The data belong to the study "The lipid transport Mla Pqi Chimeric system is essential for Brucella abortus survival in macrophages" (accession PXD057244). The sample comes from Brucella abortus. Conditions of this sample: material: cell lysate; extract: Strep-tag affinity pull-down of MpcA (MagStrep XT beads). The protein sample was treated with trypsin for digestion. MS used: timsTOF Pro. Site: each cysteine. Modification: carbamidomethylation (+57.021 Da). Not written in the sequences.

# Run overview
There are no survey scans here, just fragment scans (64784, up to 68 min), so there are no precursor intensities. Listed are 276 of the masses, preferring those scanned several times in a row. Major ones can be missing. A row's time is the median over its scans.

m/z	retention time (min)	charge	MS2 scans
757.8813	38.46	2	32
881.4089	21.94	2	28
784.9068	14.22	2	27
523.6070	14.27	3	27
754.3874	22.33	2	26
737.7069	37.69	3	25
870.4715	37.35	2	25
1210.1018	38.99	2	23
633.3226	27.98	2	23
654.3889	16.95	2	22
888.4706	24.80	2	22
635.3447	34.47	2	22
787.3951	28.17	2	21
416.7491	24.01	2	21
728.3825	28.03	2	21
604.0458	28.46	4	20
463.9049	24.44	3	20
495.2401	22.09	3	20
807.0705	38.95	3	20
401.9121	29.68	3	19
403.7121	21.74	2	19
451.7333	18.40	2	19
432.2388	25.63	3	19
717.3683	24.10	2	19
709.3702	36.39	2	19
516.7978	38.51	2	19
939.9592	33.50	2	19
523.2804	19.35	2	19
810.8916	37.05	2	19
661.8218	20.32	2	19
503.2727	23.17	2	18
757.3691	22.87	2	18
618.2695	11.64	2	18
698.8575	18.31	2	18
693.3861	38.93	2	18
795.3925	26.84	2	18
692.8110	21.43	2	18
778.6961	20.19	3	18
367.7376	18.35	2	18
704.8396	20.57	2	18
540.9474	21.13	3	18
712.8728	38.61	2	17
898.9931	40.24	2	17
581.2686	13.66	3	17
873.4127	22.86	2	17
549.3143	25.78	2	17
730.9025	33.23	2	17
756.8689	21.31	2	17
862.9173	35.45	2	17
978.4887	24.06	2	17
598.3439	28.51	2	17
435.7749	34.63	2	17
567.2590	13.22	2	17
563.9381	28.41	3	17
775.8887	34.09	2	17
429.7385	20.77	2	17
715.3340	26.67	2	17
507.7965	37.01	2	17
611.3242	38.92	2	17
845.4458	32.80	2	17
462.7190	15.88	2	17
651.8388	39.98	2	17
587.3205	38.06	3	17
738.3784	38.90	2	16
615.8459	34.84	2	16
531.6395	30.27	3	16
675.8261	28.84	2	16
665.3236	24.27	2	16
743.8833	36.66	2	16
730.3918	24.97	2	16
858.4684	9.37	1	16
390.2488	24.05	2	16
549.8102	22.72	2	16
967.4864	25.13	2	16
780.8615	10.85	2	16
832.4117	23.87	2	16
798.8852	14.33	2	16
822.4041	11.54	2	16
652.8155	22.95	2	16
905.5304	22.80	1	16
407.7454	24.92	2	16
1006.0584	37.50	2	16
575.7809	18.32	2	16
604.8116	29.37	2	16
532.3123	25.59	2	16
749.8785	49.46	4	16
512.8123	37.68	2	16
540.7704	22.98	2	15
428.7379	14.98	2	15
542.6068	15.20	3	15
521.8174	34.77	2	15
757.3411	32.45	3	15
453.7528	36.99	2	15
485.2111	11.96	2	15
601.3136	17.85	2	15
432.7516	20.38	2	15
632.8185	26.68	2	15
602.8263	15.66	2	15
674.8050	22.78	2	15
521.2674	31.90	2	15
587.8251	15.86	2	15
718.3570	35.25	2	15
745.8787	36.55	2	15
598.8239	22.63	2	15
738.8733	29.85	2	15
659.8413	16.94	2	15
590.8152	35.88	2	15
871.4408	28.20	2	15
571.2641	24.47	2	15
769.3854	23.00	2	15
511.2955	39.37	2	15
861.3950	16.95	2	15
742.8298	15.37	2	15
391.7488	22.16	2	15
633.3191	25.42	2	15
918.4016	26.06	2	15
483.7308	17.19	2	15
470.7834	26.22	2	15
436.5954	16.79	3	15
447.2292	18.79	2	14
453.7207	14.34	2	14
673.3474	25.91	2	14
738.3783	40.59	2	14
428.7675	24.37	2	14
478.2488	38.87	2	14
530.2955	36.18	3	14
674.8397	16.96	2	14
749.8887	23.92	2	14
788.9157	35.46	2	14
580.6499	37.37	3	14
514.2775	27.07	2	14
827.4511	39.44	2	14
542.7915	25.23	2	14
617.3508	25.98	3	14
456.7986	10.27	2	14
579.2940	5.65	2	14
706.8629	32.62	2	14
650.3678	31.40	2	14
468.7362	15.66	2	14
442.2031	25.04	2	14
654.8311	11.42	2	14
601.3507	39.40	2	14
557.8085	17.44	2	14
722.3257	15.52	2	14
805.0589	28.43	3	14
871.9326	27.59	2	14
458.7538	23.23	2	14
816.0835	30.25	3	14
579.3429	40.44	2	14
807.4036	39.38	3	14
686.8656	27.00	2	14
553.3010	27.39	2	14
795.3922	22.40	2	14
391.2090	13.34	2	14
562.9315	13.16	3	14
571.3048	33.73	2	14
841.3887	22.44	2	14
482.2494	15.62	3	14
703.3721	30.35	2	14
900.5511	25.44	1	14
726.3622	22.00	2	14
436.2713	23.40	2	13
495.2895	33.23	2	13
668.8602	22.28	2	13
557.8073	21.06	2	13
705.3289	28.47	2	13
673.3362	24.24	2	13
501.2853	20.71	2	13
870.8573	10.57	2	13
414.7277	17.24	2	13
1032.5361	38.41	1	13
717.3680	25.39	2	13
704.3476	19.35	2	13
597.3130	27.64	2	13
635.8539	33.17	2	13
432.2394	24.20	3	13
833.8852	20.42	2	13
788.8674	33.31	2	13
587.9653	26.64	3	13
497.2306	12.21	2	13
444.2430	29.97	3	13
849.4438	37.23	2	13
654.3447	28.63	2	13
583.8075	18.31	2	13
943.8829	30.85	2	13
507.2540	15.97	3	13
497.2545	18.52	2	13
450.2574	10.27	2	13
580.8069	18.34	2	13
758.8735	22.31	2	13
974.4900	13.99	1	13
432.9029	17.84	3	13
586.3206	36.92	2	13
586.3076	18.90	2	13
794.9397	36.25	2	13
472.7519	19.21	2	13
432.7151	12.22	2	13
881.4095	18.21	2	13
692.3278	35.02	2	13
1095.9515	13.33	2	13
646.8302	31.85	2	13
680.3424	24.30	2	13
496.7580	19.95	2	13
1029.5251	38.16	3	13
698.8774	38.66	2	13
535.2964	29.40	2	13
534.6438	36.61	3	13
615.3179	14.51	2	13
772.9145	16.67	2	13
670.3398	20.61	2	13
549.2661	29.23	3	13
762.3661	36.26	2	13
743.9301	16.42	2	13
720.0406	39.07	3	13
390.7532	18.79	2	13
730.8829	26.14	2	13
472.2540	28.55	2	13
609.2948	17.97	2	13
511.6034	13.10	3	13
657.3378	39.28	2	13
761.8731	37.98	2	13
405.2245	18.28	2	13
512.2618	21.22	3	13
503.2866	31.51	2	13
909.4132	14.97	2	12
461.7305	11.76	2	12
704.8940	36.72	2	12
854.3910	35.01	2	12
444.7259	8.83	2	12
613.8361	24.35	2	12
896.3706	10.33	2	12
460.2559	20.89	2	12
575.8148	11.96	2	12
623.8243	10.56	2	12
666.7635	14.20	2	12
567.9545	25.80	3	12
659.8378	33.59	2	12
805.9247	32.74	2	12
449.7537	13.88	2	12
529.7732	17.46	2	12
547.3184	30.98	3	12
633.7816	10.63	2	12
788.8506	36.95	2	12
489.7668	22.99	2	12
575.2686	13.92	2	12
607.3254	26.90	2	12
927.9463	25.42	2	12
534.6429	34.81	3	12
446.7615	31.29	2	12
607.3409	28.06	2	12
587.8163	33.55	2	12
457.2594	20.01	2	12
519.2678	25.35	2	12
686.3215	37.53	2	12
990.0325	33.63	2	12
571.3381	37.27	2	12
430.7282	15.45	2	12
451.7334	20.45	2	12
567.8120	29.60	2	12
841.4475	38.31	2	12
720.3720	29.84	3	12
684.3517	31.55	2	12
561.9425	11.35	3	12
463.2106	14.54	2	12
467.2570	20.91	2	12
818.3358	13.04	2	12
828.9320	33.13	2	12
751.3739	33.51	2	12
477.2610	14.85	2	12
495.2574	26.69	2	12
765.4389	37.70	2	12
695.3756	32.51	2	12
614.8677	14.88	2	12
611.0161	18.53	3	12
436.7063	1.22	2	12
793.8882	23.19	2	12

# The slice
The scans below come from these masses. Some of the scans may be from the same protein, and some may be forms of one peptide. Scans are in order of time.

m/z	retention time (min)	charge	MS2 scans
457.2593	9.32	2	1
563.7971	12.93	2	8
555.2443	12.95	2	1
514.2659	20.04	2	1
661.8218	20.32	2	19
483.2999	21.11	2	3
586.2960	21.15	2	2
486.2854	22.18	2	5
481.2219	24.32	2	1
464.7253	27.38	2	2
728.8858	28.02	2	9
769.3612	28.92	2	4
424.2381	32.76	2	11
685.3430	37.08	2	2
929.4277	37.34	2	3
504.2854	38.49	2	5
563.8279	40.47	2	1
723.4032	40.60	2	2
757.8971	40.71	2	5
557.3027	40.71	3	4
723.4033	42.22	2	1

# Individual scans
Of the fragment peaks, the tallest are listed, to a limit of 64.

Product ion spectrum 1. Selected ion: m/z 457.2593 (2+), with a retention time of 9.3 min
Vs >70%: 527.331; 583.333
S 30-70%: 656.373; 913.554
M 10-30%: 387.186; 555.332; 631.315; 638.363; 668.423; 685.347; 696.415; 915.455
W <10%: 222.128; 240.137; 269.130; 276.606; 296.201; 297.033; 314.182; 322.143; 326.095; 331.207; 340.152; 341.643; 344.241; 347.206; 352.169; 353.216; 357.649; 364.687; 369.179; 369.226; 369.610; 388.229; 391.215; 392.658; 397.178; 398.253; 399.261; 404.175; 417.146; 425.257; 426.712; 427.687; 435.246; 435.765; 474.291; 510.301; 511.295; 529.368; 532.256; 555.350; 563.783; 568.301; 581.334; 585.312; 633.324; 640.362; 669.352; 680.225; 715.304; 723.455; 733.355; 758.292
Annotated peaks:
240.14,b2-H2O
314.18,y3-NH3
331.21,y3
353.22,internal PVVG
369.18,b3-H2O
387.19,b3
510.30,y5-NH3
527.33,y5
638.36,y6-H2O
656.37,y6
Match: EKEPVVGR
Conf.: 0.90
From: DNA polymerase III subunit alpha (dnaE-2, Q57DS8)

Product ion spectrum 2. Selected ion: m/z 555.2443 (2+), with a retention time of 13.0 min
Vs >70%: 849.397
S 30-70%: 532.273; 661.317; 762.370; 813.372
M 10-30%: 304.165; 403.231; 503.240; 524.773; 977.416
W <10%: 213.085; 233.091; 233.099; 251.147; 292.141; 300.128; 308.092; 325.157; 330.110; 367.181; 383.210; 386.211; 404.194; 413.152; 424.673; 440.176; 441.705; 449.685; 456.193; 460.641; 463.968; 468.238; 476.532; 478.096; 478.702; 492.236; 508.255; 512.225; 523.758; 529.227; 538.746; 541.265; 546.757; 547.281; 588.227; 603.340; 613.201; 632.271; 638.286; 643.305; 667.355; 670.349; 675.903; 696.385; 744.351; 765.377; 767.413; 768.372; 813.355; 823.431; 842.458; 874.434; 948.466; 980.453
Annotated peaks:
233.10,a2
304.17,y2
330.11,b3-H2O
386.21,y3-NH3
403.23,y3
532.27,y4
643.31,y5-H2O
661.32,y5
744.35,y6-H2O
762.37,y6
849.40,y7
980.45,y8
Match: EMSTEEVER
Conf.: 0.99
From: Transcriptional regulator, Crp/Fnr family (BruAb2_0917, Q576Y1)

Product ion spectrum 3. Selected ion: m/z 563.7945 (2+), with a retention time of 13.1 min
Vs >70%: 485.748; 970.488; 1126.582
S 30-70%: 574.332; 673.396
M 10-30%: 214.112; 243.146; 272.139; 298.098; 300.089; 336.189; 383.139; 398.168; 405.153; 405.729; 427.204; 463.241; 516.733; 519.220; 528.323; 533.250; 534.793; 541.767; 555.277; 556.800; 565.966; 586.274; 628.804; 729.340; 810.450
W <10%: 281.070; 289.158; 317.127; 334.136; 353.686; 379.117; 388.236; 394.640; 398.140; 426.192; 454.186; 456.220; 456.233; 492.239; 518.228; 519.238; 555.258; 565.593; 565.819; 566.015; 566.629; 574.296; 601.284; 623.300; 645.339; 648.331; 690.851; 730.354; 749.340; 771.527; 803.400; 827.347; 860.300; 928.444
Annotated peaks:
272.14,y2-NH3
289.16,y2
317.13,b3
388.24,y3
405.73,y7^2
426.19,a4
454.19,b4
485.75,y8^2
555.28,prec-NH3^2
574.33,y5
673.40,y6
810.45,y7
970.49,y8
1126.58,prec
Match: GVCHVSVVNR
Conf.: 0.99
From: Shikimate dehydrogenase (NADP(+)) (aroE, Q57AI9)

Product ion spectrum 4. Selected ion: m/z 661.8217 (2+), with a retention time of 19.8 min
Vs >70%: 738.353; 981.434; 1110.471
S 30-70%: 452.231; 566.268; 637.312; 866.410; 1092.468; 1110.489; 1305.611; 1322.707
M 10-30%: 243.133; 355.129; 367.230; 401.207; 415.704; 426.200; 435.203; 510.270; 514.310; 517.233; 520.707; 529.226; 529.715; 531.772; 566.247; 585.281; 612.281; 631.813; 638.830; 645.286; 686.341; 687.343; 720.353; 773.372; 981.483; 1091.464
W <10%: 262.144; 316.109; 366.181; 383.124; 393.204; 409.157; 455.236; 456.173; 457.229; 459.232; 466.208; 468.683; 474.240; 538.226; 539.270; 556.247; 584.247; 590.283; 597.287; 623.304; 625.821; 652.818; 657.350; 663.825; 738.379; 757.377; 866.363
Annotated peaks:
612.28,y10^2
652.82,prec-H2O^2
981.43,y8
1092.47,y9-H2O
1110.49,y9
Match: VLEM[+15.9949]PYGQVDR
Conf.: 0.30
From: DNA polymerase III subunit alpha (dnaE-2, Q57DS8), if the peptide is right

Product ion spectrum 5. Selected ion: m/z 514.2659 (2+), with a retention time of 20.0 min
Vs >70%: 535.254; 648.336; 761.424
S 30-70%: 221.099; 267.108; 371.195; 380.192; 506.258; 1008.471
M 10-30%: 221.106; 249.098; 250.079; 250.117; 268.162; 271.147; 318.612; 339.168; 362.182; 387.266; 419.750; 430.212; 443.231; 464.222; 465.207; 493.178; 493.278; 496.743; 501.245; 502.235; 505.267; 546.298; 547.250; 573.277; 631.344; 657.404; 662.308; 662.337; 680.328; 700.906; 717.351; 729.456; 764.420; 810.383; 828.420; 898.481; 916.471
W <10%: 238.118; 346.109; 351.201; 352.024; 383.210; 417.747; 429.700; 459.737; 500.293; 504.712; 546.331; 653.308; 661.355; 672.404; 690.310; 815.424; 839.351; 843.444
Annotated peaks:
249.10,b2-H2O
267.11,b2
362.18,b3-H2O
380.19,b3
464.22,y4
493.28,b4
505.27,prec-H2O^2
535.25,y5
546.30,b5-H2O
648.34,y6
761.42,y7
810.38,b7
898.48,y8
Match: EHILADMAK
Conf.: 0.99
From: Shikimate dehydrogenase (NADP(+)) (aroE, Q57AI9)

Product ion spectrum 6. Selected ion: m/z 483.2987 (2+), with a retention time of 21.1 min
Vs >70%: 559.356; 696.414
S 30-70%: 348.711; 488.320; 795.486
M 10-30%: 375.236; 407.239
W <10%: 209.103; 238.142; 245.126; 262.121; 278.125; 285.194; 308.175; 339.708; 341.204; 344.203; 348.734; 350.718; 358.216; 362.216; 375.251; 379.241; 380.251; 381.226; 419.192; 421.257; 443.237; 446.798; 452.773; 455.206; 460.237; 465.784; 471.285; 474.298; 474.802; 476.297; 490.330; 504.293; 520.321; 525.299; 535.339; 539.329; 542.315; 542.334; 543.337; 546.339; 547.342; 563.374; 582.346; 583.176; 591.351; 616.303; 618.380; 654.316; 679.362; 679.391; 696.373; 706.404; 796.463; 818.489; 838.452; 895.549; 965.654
Annotated peaks:
209.10,internal HA
245.13,y2-NH3
339.71,y6-H2O^2
348.71,y6^2
375.24,y3
407.24,b4
421.26,internal VHAL
471.29,y4-NH3
474.30,prec-H2O^2
474.80,prec-H2O^2 13C
488.32,y4
542.33,y5-NH3
559.36,y5
679.39,y6-NH3
696.41,y6
795.49,y7
Match: AVVHALLSR
Conf.: 0.99
From: Shikimate dehydrogenase (NADP(+)) (aroE, Q57AI9)

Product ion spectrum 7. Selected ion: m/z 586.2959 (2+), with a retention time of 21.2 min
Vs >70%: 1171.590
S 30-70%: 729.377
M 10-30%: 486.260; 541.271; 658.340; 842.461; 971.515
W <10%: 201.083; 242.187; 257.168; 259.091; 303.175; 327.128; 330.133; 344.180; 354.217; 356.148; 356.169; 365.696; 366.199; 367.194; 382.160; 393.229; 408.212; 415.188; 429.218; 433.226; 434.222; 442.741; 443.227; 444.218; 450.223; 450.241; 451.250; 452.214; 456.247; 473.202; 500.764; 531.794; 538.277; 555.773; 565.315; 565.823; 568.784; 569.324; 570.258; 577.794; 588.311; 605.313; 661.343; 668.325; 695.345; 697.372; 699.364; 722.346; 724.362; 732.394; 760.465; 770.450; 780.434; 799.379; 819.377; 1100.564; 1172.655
Annotated peaks:
201.08,b2
259.09,internal EE
303.18,y3
330.13,b3
356.17,internal AHF
433.23,y4-NH3
450.24,y4
486.26,y9^2
577.79,prec-NH3^2
658.34,y6
722.35,b7
729.38,y7
842.46,y8
971.52,y9
1100.56,y10
1171.59,prec
Match: AEELAAHFGAR
Conf.: 0.99
From: Shikimate dehydrogenase (NADP(+)) (aroE, Q57AI9)

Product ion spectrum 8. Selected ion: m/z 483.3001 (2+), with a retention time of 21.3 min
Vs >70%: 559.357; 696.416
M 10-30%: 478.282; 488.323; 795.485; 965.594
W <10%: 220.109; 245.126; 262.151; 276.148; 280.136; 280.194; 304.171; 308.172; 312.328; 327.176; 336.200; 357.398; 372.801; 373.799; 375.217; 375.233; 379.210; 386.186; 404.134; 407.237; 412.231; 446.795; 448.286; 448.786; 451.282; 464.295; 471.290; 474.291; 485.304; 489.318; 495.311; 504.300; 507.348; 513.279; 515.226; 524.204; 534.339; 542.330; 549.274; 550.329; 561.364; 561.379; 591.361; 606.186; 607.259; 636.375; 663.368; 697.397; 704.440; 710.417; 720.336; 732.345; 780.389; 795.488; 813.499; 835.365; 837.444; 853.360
The same precursor as scan 6 and at about the same time. Shared peaks include that scan's b4, y3, y4, y5, y6 and y7.
Annotated peaks:
245.13,y2-NH3
262.15,y2
308.17,internal VHA
336.20,internal VVH
375.23,y3
407.24,b4
471.29,y4-NH3
474.29,prec-H2O^2
478.28,b5
488.32,y4
542.33,y5-NH3
559.36,y5
591.36,b6
696.42,y6
704.44,b7
795.49,y7
965.59,prec
Match: AVVHALLSR
Conf.: 0.99
From: Shikimate dehydrogenase (NADP(+)) (aroE, Q57AI9)

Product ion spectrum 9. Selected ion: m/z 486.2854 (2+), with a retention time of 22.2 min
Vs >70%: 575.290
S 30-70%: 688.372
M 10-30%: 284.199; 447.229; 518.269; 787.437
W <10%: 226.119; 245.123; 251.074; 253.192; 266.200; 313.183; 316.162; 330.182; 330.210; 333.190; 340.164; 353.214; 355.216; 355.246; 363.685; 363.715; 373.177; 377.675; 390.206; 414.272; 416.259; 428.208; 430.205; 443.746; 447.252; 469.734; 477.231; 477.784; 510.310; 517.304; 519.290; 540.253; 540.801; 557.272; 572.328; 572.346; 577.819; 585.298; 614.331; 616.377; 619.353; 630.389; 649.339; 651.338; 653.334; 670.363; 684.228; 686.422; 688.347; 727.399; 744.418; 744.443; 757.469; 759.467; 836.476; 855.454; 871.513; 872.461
Annotated peaks:
245.12,y2-NH3
284.20,b3
316.16,y3-NH3
333.19,y3
373.18,y4-NH3
390.21,y4
430.21,y5-NH3
447.23,y5
518.27,y6
557.27,y7-H2O
575.29,y7
670.36,y8-H2O
688.37,y8
787.44,y9
Match: ALVLGAGGASR
Conf.: 0.99
From: Shikimate dehydrogenase (NADP(+)) (aroE, Q57AI9)

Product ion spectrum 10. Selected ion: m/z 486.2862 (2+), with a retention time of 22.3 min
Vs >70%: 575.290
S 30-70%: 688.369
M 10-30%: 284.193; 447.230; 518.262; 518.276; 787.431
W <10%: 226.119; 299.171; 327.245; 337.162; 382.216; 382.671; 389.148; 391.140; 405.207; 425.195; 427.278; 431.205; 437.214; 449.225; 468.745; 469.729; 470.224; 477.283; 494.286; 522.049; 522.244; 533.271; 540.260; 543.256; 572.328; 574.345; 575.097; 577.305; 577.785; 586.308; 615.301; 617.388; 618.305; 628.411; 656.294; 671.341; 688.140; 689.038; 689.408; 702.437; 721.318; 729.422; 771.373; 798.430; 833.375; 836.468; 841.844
The same precursor as scan 9 and at about the same time. The peaks in common include scan 9's b3, y5, y6, y7, y8 and y9.
Annotated peaks:
284.19,b3
299.17,internal LGAG
447.23,y5
477.28,prec-H2O^2
518.26,y6
575.29,y7
671.34,y8-NH3
688.37,y8
787.43,y9
Match: ALVLGAGGASR
Conf.: 0.99
From: Shikimate dehydrogenase (NADP(+)) (aroE, Q57AI9)

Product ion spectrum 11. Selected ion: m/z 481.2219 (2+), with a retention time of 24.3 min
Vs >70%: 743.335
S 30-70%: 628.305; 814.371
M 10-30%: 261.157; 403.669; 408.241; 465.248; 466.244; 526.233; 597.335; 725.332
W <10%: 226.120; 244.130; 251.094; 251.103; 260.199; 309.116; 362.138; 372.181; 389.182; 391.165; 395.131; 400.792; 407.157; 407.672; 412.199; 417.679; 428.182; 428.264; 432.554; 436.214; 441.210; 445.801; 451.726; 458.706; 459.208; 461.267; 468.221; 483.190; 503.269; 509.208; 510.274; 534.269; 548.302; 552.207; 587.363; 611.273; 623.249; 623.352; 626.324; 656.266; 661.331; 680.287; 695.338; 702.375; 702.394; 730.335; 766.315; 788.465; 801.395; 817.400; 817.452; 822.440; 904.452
Annotated peaks:
244.13,y2-NH3
261.16,y2
407.16,internal ADYG
465.25,y4
483.19,internal DYGF
611.27,y5-NH3
628.31,y5
725.33,y6-H2O
743.34,y6
814.37,y7
Match: FADYGFNK
Conf.: 0.99
From: DNA polymerase III subunit alpha (dnaE-2, Q57DS8)

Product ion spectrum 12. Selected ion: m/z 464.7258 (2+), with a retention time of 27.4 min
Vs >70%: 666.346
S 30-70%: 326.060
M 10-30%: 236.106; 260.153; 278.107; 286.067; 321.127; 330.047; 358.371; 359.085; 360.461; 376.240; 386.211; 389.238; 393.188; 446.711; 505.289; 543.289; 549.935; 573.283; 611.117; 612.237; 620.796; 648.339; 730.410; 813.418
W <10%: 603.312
Annotated peaks:
389.24,y3
648.34,y5-H2O
666.35,y5
813.42,y6
Match: DFYNLEK
Conf.: 0.95
From: Ribosomal silencing factor RsfS (rsfS, Q57B49)

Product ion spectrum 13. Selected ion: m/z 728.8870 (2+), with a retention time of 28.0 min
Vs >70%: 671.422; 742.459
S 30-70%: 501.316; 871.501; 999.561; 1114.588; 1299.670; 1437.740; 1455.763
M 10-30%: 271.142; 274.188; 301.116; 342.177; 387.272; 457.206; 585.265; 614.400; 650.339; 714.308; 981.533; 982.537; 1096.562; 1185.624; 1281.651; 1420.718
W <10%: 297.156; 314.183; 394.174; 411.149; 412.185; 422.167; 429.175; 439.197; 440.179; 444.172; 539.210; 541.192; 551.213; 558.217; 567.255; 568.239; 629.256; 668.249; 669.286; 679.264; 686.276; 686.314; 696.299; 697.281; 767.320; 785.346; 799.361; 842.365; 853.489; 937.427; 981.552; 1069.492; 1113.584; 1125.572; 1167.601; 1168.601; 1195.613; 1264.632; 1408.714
Annotated peaks: none made
Match: no reliable match
A peptide near this m/z would explain some peaks: GVNADQEAGINIVR, 2+, precursor 728.38. Ions: b3 271.14, y2 274.19, b4 342.18, y3 387.27, b5 457.21, y4 501.32, b6 585.27, y5 614.40, y6 671.42, b7 714.31, y7 742.46, b8 785.35, b9 842.37, y8 871.50, y9 999.56, b11 1069.49, y10 1114.59, y11 1185.62, b13 1281.65, y12 1299.67

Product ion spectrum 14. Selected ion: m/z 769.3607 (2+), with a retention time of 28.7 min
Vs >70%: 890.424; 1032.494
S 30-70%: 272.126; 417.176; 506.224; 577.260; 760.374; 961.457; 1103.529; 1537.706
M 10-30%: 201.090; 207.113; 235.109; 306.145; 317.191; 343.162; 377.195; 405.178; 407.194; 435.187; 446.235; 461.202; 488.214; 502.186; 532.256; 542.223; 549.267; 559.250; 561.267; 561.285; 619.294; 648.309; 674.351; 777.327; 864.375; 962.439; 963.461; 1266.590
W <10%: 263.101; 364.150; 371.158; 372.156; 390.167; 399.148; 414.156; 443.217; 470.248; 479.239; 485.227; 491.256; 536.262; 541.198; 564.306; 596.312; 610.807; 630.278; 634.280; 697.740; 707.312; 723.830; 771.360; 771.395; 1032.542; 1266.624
Annotated peaks:
201.09,b2
207.11,internal AY-CO
235.11,internal AY
272.13,b3
306.15,internal AAY
317.19,y3
343.16,internal AAAE
407.19,a4
417.18,b4-H2O
435.19,b4
446.24,y4
488.21,b5-H2O
506.22,b5
549.27,a6
559.25,b6-H2O
561.27,y5
577.26,b6
630.28,b7-H2O
648.31,b7
674.35,y6
777.33,b8
864.38,b9
890.42,y8
961.46,y9
1032.49,y10
1103.53,y11
1266.59,y12
1537.71,prec
Match: EAAYAAAESLDEAAR
Conf.: 0.99
From: Shikimate dehydrogenase (NADP(+)) (aroE, Q57AI9)

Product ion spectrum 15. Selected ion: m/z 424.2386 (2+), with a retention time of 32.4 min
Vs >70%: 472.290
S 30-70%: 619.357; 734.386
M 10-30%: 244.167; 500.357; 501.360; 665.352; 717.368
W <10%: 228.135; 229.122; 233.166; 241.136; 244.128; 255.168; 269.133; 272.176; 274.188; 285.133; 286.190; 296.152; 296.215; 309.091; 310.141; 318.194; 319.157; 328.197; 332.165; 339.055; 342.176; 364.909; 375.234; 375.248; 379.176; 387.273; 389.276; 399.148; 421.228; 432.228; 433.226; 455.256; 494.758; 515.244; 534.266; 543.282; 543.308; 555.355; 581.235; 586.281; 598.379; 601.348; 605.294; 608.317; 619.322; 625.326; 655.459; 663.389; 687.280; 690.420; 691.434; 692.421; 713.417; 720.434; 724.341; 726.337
Annotated peaks:
228.14,y4-NH3^2
229.12,b2
375.23,y3
455.26,y4-NH3
472.29,y4
601.35,y5-H2O
619.36,y5
717.37,y6-NH3
734.39,y6
Match: IDFPISR
Conf.: 0.95
From: Transcriptional regulator, Crp/Fnr family (BruAb2_0917, Q576Y1)

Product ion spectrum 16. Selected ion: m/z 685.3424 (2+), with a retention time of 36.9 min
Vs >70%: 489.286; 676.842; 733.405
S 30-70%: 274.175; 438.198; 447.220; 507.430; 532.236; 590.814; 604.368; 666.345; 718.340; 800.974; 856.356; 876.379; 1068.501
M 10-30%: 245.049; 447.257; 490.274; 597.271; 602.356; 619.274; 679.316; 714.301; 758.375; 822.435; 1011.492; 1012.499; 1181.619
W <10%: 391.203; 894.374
Annotated peaks:
274.18,a3
489.29,y5
602.36,y6
619.27,b6-H2O
676.84,prec-NH3^2
733.41,y7
1011.49,y9
1012.50,y9 13C
1068.50,y10
1181.62,y11
Match: STIGDYMIVASGR
Conf.: 0.99
From: Ribosomal silencing factor RsfS (rsfS, Q57B49)

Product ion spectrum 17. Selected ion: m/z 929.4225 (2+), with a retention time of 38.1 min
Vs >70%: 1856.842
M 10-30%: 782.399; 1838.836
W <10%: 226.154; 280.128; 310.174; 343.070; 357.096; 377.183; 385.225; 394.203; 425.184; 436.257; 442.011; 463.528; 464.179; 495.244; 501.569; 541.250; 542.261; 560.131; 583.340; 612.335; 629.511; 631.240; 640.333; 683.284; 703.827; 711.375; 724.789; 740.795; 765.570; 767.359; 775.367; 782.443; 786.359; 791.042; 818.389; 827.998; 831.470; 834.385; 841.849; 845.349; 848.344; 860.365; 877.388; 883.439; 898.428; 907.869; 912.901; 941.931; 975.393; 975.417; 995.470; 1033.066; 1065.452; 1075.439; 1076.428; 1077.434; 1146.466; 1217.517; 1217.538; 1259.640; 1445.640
Annotated peaks: none made
Match: no confident match
A peptide near this m/z would explain some peaks: GPVSAEVAATEYEQM[+15.9949]MK, 2+, precursor 928.92. Ions: b7 640.33, b9 782.40, y6 845.35, y8 1075.44, y10 1217.52

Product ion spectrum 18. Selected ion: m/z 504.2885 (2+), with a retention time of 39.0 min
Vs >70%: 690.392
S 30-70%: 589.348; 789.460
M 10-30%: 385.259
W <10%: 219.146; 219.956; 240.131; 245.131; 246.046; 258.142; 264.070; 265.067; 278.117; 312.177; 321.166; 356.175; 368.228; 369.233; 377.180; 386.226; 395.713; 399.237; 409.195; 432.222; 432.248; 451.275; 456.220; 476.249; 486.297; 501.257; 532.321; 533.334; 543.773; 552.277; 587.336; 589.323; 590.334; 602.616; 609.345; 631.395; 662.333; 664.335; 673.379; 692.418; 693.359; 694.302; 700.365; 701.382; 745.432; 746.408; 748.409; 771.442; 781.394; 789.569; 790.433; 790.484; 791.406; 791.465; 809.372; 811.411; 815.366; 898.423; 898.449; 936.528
Annotated peaks:
368.23,y3-NH3
385.26,y3
386.23,y7-H2O^2
476.25,b5
532.32,y4
589.35,y5
690.39,y6
771.44,y7-H2O
789.46,y7
936.53,y8
Match: AFVTGFPIR
Conf.: 0.99
From: Shikimate dehydrogenase (NADP(+)) (aroE, Q57AI9)

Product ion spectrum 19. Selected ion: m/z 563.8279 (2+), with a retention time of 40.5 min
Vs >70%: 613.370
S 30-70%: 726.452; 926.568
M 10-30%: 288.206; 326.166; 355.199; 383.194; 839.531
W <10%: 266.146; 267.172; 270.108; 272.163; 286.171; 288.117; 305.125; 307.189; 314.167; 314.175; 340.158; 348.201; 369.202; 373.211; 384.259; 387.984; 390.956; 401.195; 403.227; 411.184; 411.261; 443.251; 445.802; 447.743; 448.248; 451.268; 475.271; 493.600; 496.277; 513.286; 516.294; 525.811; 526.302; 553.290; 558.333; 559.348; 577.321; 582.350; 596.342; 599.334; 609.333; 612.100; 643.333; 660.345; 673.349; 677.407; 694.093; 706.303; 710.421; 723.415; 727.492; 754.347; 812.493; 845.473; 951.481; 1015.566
Annotated peaks:
270.11,b3-H2O
288.12,b3
288.21,y2
307.19,y5^2
383.19,b4-H2O
403.23,y3
411.26,y7-H2O^2
443.25,internal ESII
496.28,b5-H2O
596.34,y5-NH3
613.37,y5
726.45,y6
839.53,y7
926.57,y8
Match: AESIIPIDIR
Conf.: 0.99
From: Ribosomal silencing factor RsfS (rsfS, Q57B49)

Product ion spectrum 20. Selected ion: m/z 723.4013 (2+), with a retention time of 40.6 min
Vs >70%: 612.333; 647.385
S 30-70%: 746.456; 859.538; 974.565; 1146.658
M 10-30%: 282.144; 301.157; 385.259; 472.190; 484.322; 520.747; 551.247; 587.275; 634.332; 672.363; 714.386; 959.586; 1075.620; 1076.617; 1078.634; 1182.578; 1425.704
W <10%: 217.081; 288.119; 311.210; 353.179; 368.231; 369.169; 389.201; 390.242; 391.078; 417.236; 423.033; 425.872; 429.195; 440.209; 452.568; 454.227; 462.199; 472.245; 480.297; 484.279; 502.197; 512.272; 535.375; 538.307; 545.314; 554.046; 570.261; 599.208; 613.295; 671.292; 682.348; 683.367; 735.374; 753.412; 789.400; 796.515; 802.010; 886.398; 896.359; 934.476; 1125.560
Annotated peaks:
217.08,internal TD
282.14,b3-H2O
288.12,internal ATD
353.18,b4-H2O
368.23,y3-NH3
385.26,y3
454.23,b5-H2O
472.25,b5
484.32,y4
538.31,y9^2
587.28,b6
647.39,y5
682.35,b7-H2O
714.39,prec-H2O^2
746.46,y6
859.54,y7
974.57,y8
1075.62,y9
1076.62,y9 13C
1146.66,y10
Match: EAVATDIVYVPLR
Conf.: 0.99
From: Shikimate dehydrogenase (NADP(+)) (aroE, Q57AI9)

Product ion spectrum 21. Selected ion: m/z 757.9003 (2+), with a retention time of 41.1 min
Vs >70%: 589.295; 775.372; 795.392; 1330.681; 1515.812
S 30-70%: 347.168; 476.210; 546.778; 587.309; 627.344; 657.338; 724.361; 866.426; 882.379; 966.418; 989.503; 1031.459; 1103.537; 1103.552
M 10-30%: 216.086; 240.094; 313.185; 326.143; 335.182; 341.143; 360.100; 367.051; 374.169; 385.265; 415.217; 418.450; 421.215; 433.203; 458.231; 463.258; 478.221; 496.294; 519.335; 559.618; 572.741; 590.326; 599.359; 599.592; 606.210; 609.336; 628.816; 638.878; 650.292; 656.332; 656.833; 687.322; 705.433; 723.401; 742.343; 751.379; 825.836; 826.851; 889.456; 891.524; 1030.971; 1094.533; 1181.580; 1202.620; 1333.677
Annotated peaks:
313.19,b4
347.17,y3
476.21,y4
589.30,y5
609.34,b7-H2O
627.34,b7
628.82,y11-NH3^2
656.83,y12-H2O^2
657.34,y12-NH3^2
723.40,b8-NH3
775.37,y6
989.50,y8
1103.55,y9
1202.62,y10
1330.68,y12
Match: AIGAVNTLWLEN[+0.9840]GR
Conf.: 0.95
From: Shikimate dehydrogenase (NADP(+)) (aroE, Q57AI9)

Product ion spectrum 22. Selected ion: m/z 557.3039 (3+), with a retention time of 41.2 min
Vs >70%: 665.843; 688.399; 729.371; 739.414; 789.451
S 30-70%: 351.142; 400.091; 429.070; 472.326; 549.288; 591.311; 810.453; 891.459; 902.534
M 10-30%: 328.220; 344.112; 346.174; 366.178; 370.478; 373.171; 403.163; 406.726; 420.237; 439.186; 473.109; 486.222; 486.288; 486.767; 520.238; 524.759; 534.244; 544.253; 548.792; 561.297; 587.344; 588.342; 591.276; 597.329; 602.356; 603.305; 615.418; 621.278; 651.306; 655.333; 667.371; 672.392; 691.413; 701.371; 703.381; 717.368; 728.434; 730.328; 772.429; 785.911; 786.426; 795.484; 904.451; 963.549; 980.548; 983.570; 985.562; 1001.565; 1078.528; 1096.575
Annotated peaks: none made
Match: no confident match

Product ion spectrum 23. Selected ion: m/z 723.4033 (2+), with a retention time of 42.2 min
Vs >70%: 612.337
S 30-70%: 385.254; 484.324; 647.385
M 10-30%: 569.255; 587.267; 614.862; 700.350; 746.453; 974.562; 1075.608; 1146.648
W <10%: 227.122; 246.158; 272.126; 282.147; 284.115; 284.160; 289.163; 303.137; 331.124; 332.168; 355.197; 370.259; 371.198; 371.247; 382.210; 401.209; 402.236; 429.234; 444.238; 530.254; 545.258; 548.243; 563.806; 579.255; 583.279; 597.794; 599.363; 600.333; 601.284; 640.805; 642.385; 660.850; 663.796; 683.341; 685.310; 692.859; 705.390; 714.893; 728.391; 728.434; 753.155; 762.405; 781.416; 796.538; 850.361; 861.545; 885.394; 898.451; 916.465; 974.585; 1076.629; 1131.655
Same precursor as scan 20, but 2 min later. The peaks in common include scan 20's b6, y3, y4, y5, y6, y8, y9 and y10.
Annotated peaks:
282.15,b3-H2O
385.25,y3
429.23,internal TDIV
484.32,y4
569.26,b6-H2O
587.27,b6
647.39,y5
700.35,b7
714.89,prec-NH3^2
746.45,y6
781.42,b8-H2O
974.56,y8
1075.61,y9
1146.65,y10
Match: EAVATDIVYVPLR
Conf.: 0.99
From: Shikimate dehydrogenase (NADP(+)) (aroE, Q57AI9)

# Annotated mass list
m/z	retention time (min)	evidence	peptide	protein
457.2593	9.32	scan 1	EKEPVVGR	dnaE-2
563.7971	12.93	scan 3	GVCHVSVVNR	aroE
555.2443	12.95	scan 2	EMSTEEVER	Transcriptional regulator, Crp/Fnr family (Q576Y1)
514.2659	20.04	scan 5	EHILADMAK	aroE
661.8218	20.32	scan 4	VLEM[+15.9949]PYGQVDR (only a guess)	dnaE-2, if the peptide is right
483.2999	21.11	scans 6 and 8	AVVHALLSR	aroE
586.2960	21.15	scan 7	AEELAAHFGAR	aroE
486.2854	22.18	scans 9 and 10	ALVLGAGGASR	aroE
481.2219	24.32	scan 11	FADYGFNK	dnaE-2
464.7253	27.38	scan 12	DFYNLEK	rsfS
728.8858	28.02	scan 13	unassigned	-
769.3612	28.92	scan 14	EAAYAAAESLDEAAR	aroE
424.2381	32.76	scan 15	IDFPISR	Transcriptional regulator, Crp/Fnr family (Q576Y1)
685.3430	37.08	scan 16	STIGDYMIVASGR	rsfS
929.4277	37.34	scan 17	unassigned	-
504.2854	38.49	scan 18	AFVTGFPIR	aroE
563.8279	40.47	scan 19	AESIIPIDIR	rsfS
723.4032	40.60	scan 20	EAVATDIVYVPLR	aroE
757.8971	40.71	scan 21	AIGAVNTLWLEN[+0.9840]GR	aroE
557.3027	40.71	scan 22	unassigned	-
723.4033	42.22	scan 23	EAVATDIVYVPLR	aroE

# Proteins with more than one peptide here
- Scans 1 and 11: 2 peptides of DNA polymerase III subunit alpha (dnaE-2, Q57DS8). These scans cover residues 514-521 and 767-774 of its 1163 residues. Scan 4 may belong here too.
- Scans 2 and 15: 2 peptides of Transcriptional regulator, Crp/Fnr family (BruAb2_0917, Q576Y1). These scans cover residues 144-152 and 175-181 of its 231 residues.
- Scans 3, 5, 6, 7, 8, 9, 10, 14, 18, 20, 21 and 23: 9 peptides of Shikimate dehydrogenase (NADP(+)) (aroE, Q57AI9). These scans cover residues 12-20, 74-102, 130-159, 164-174, 220-232 and 277-285 of its 289 residues.
- Scans 12, 16 and 19: 3 peptides of Ribosomal silencing factor RsfS (rsfS, Q57B49). These scans cover residues 40-49, 52-64 and 117-123 of its 140 residues.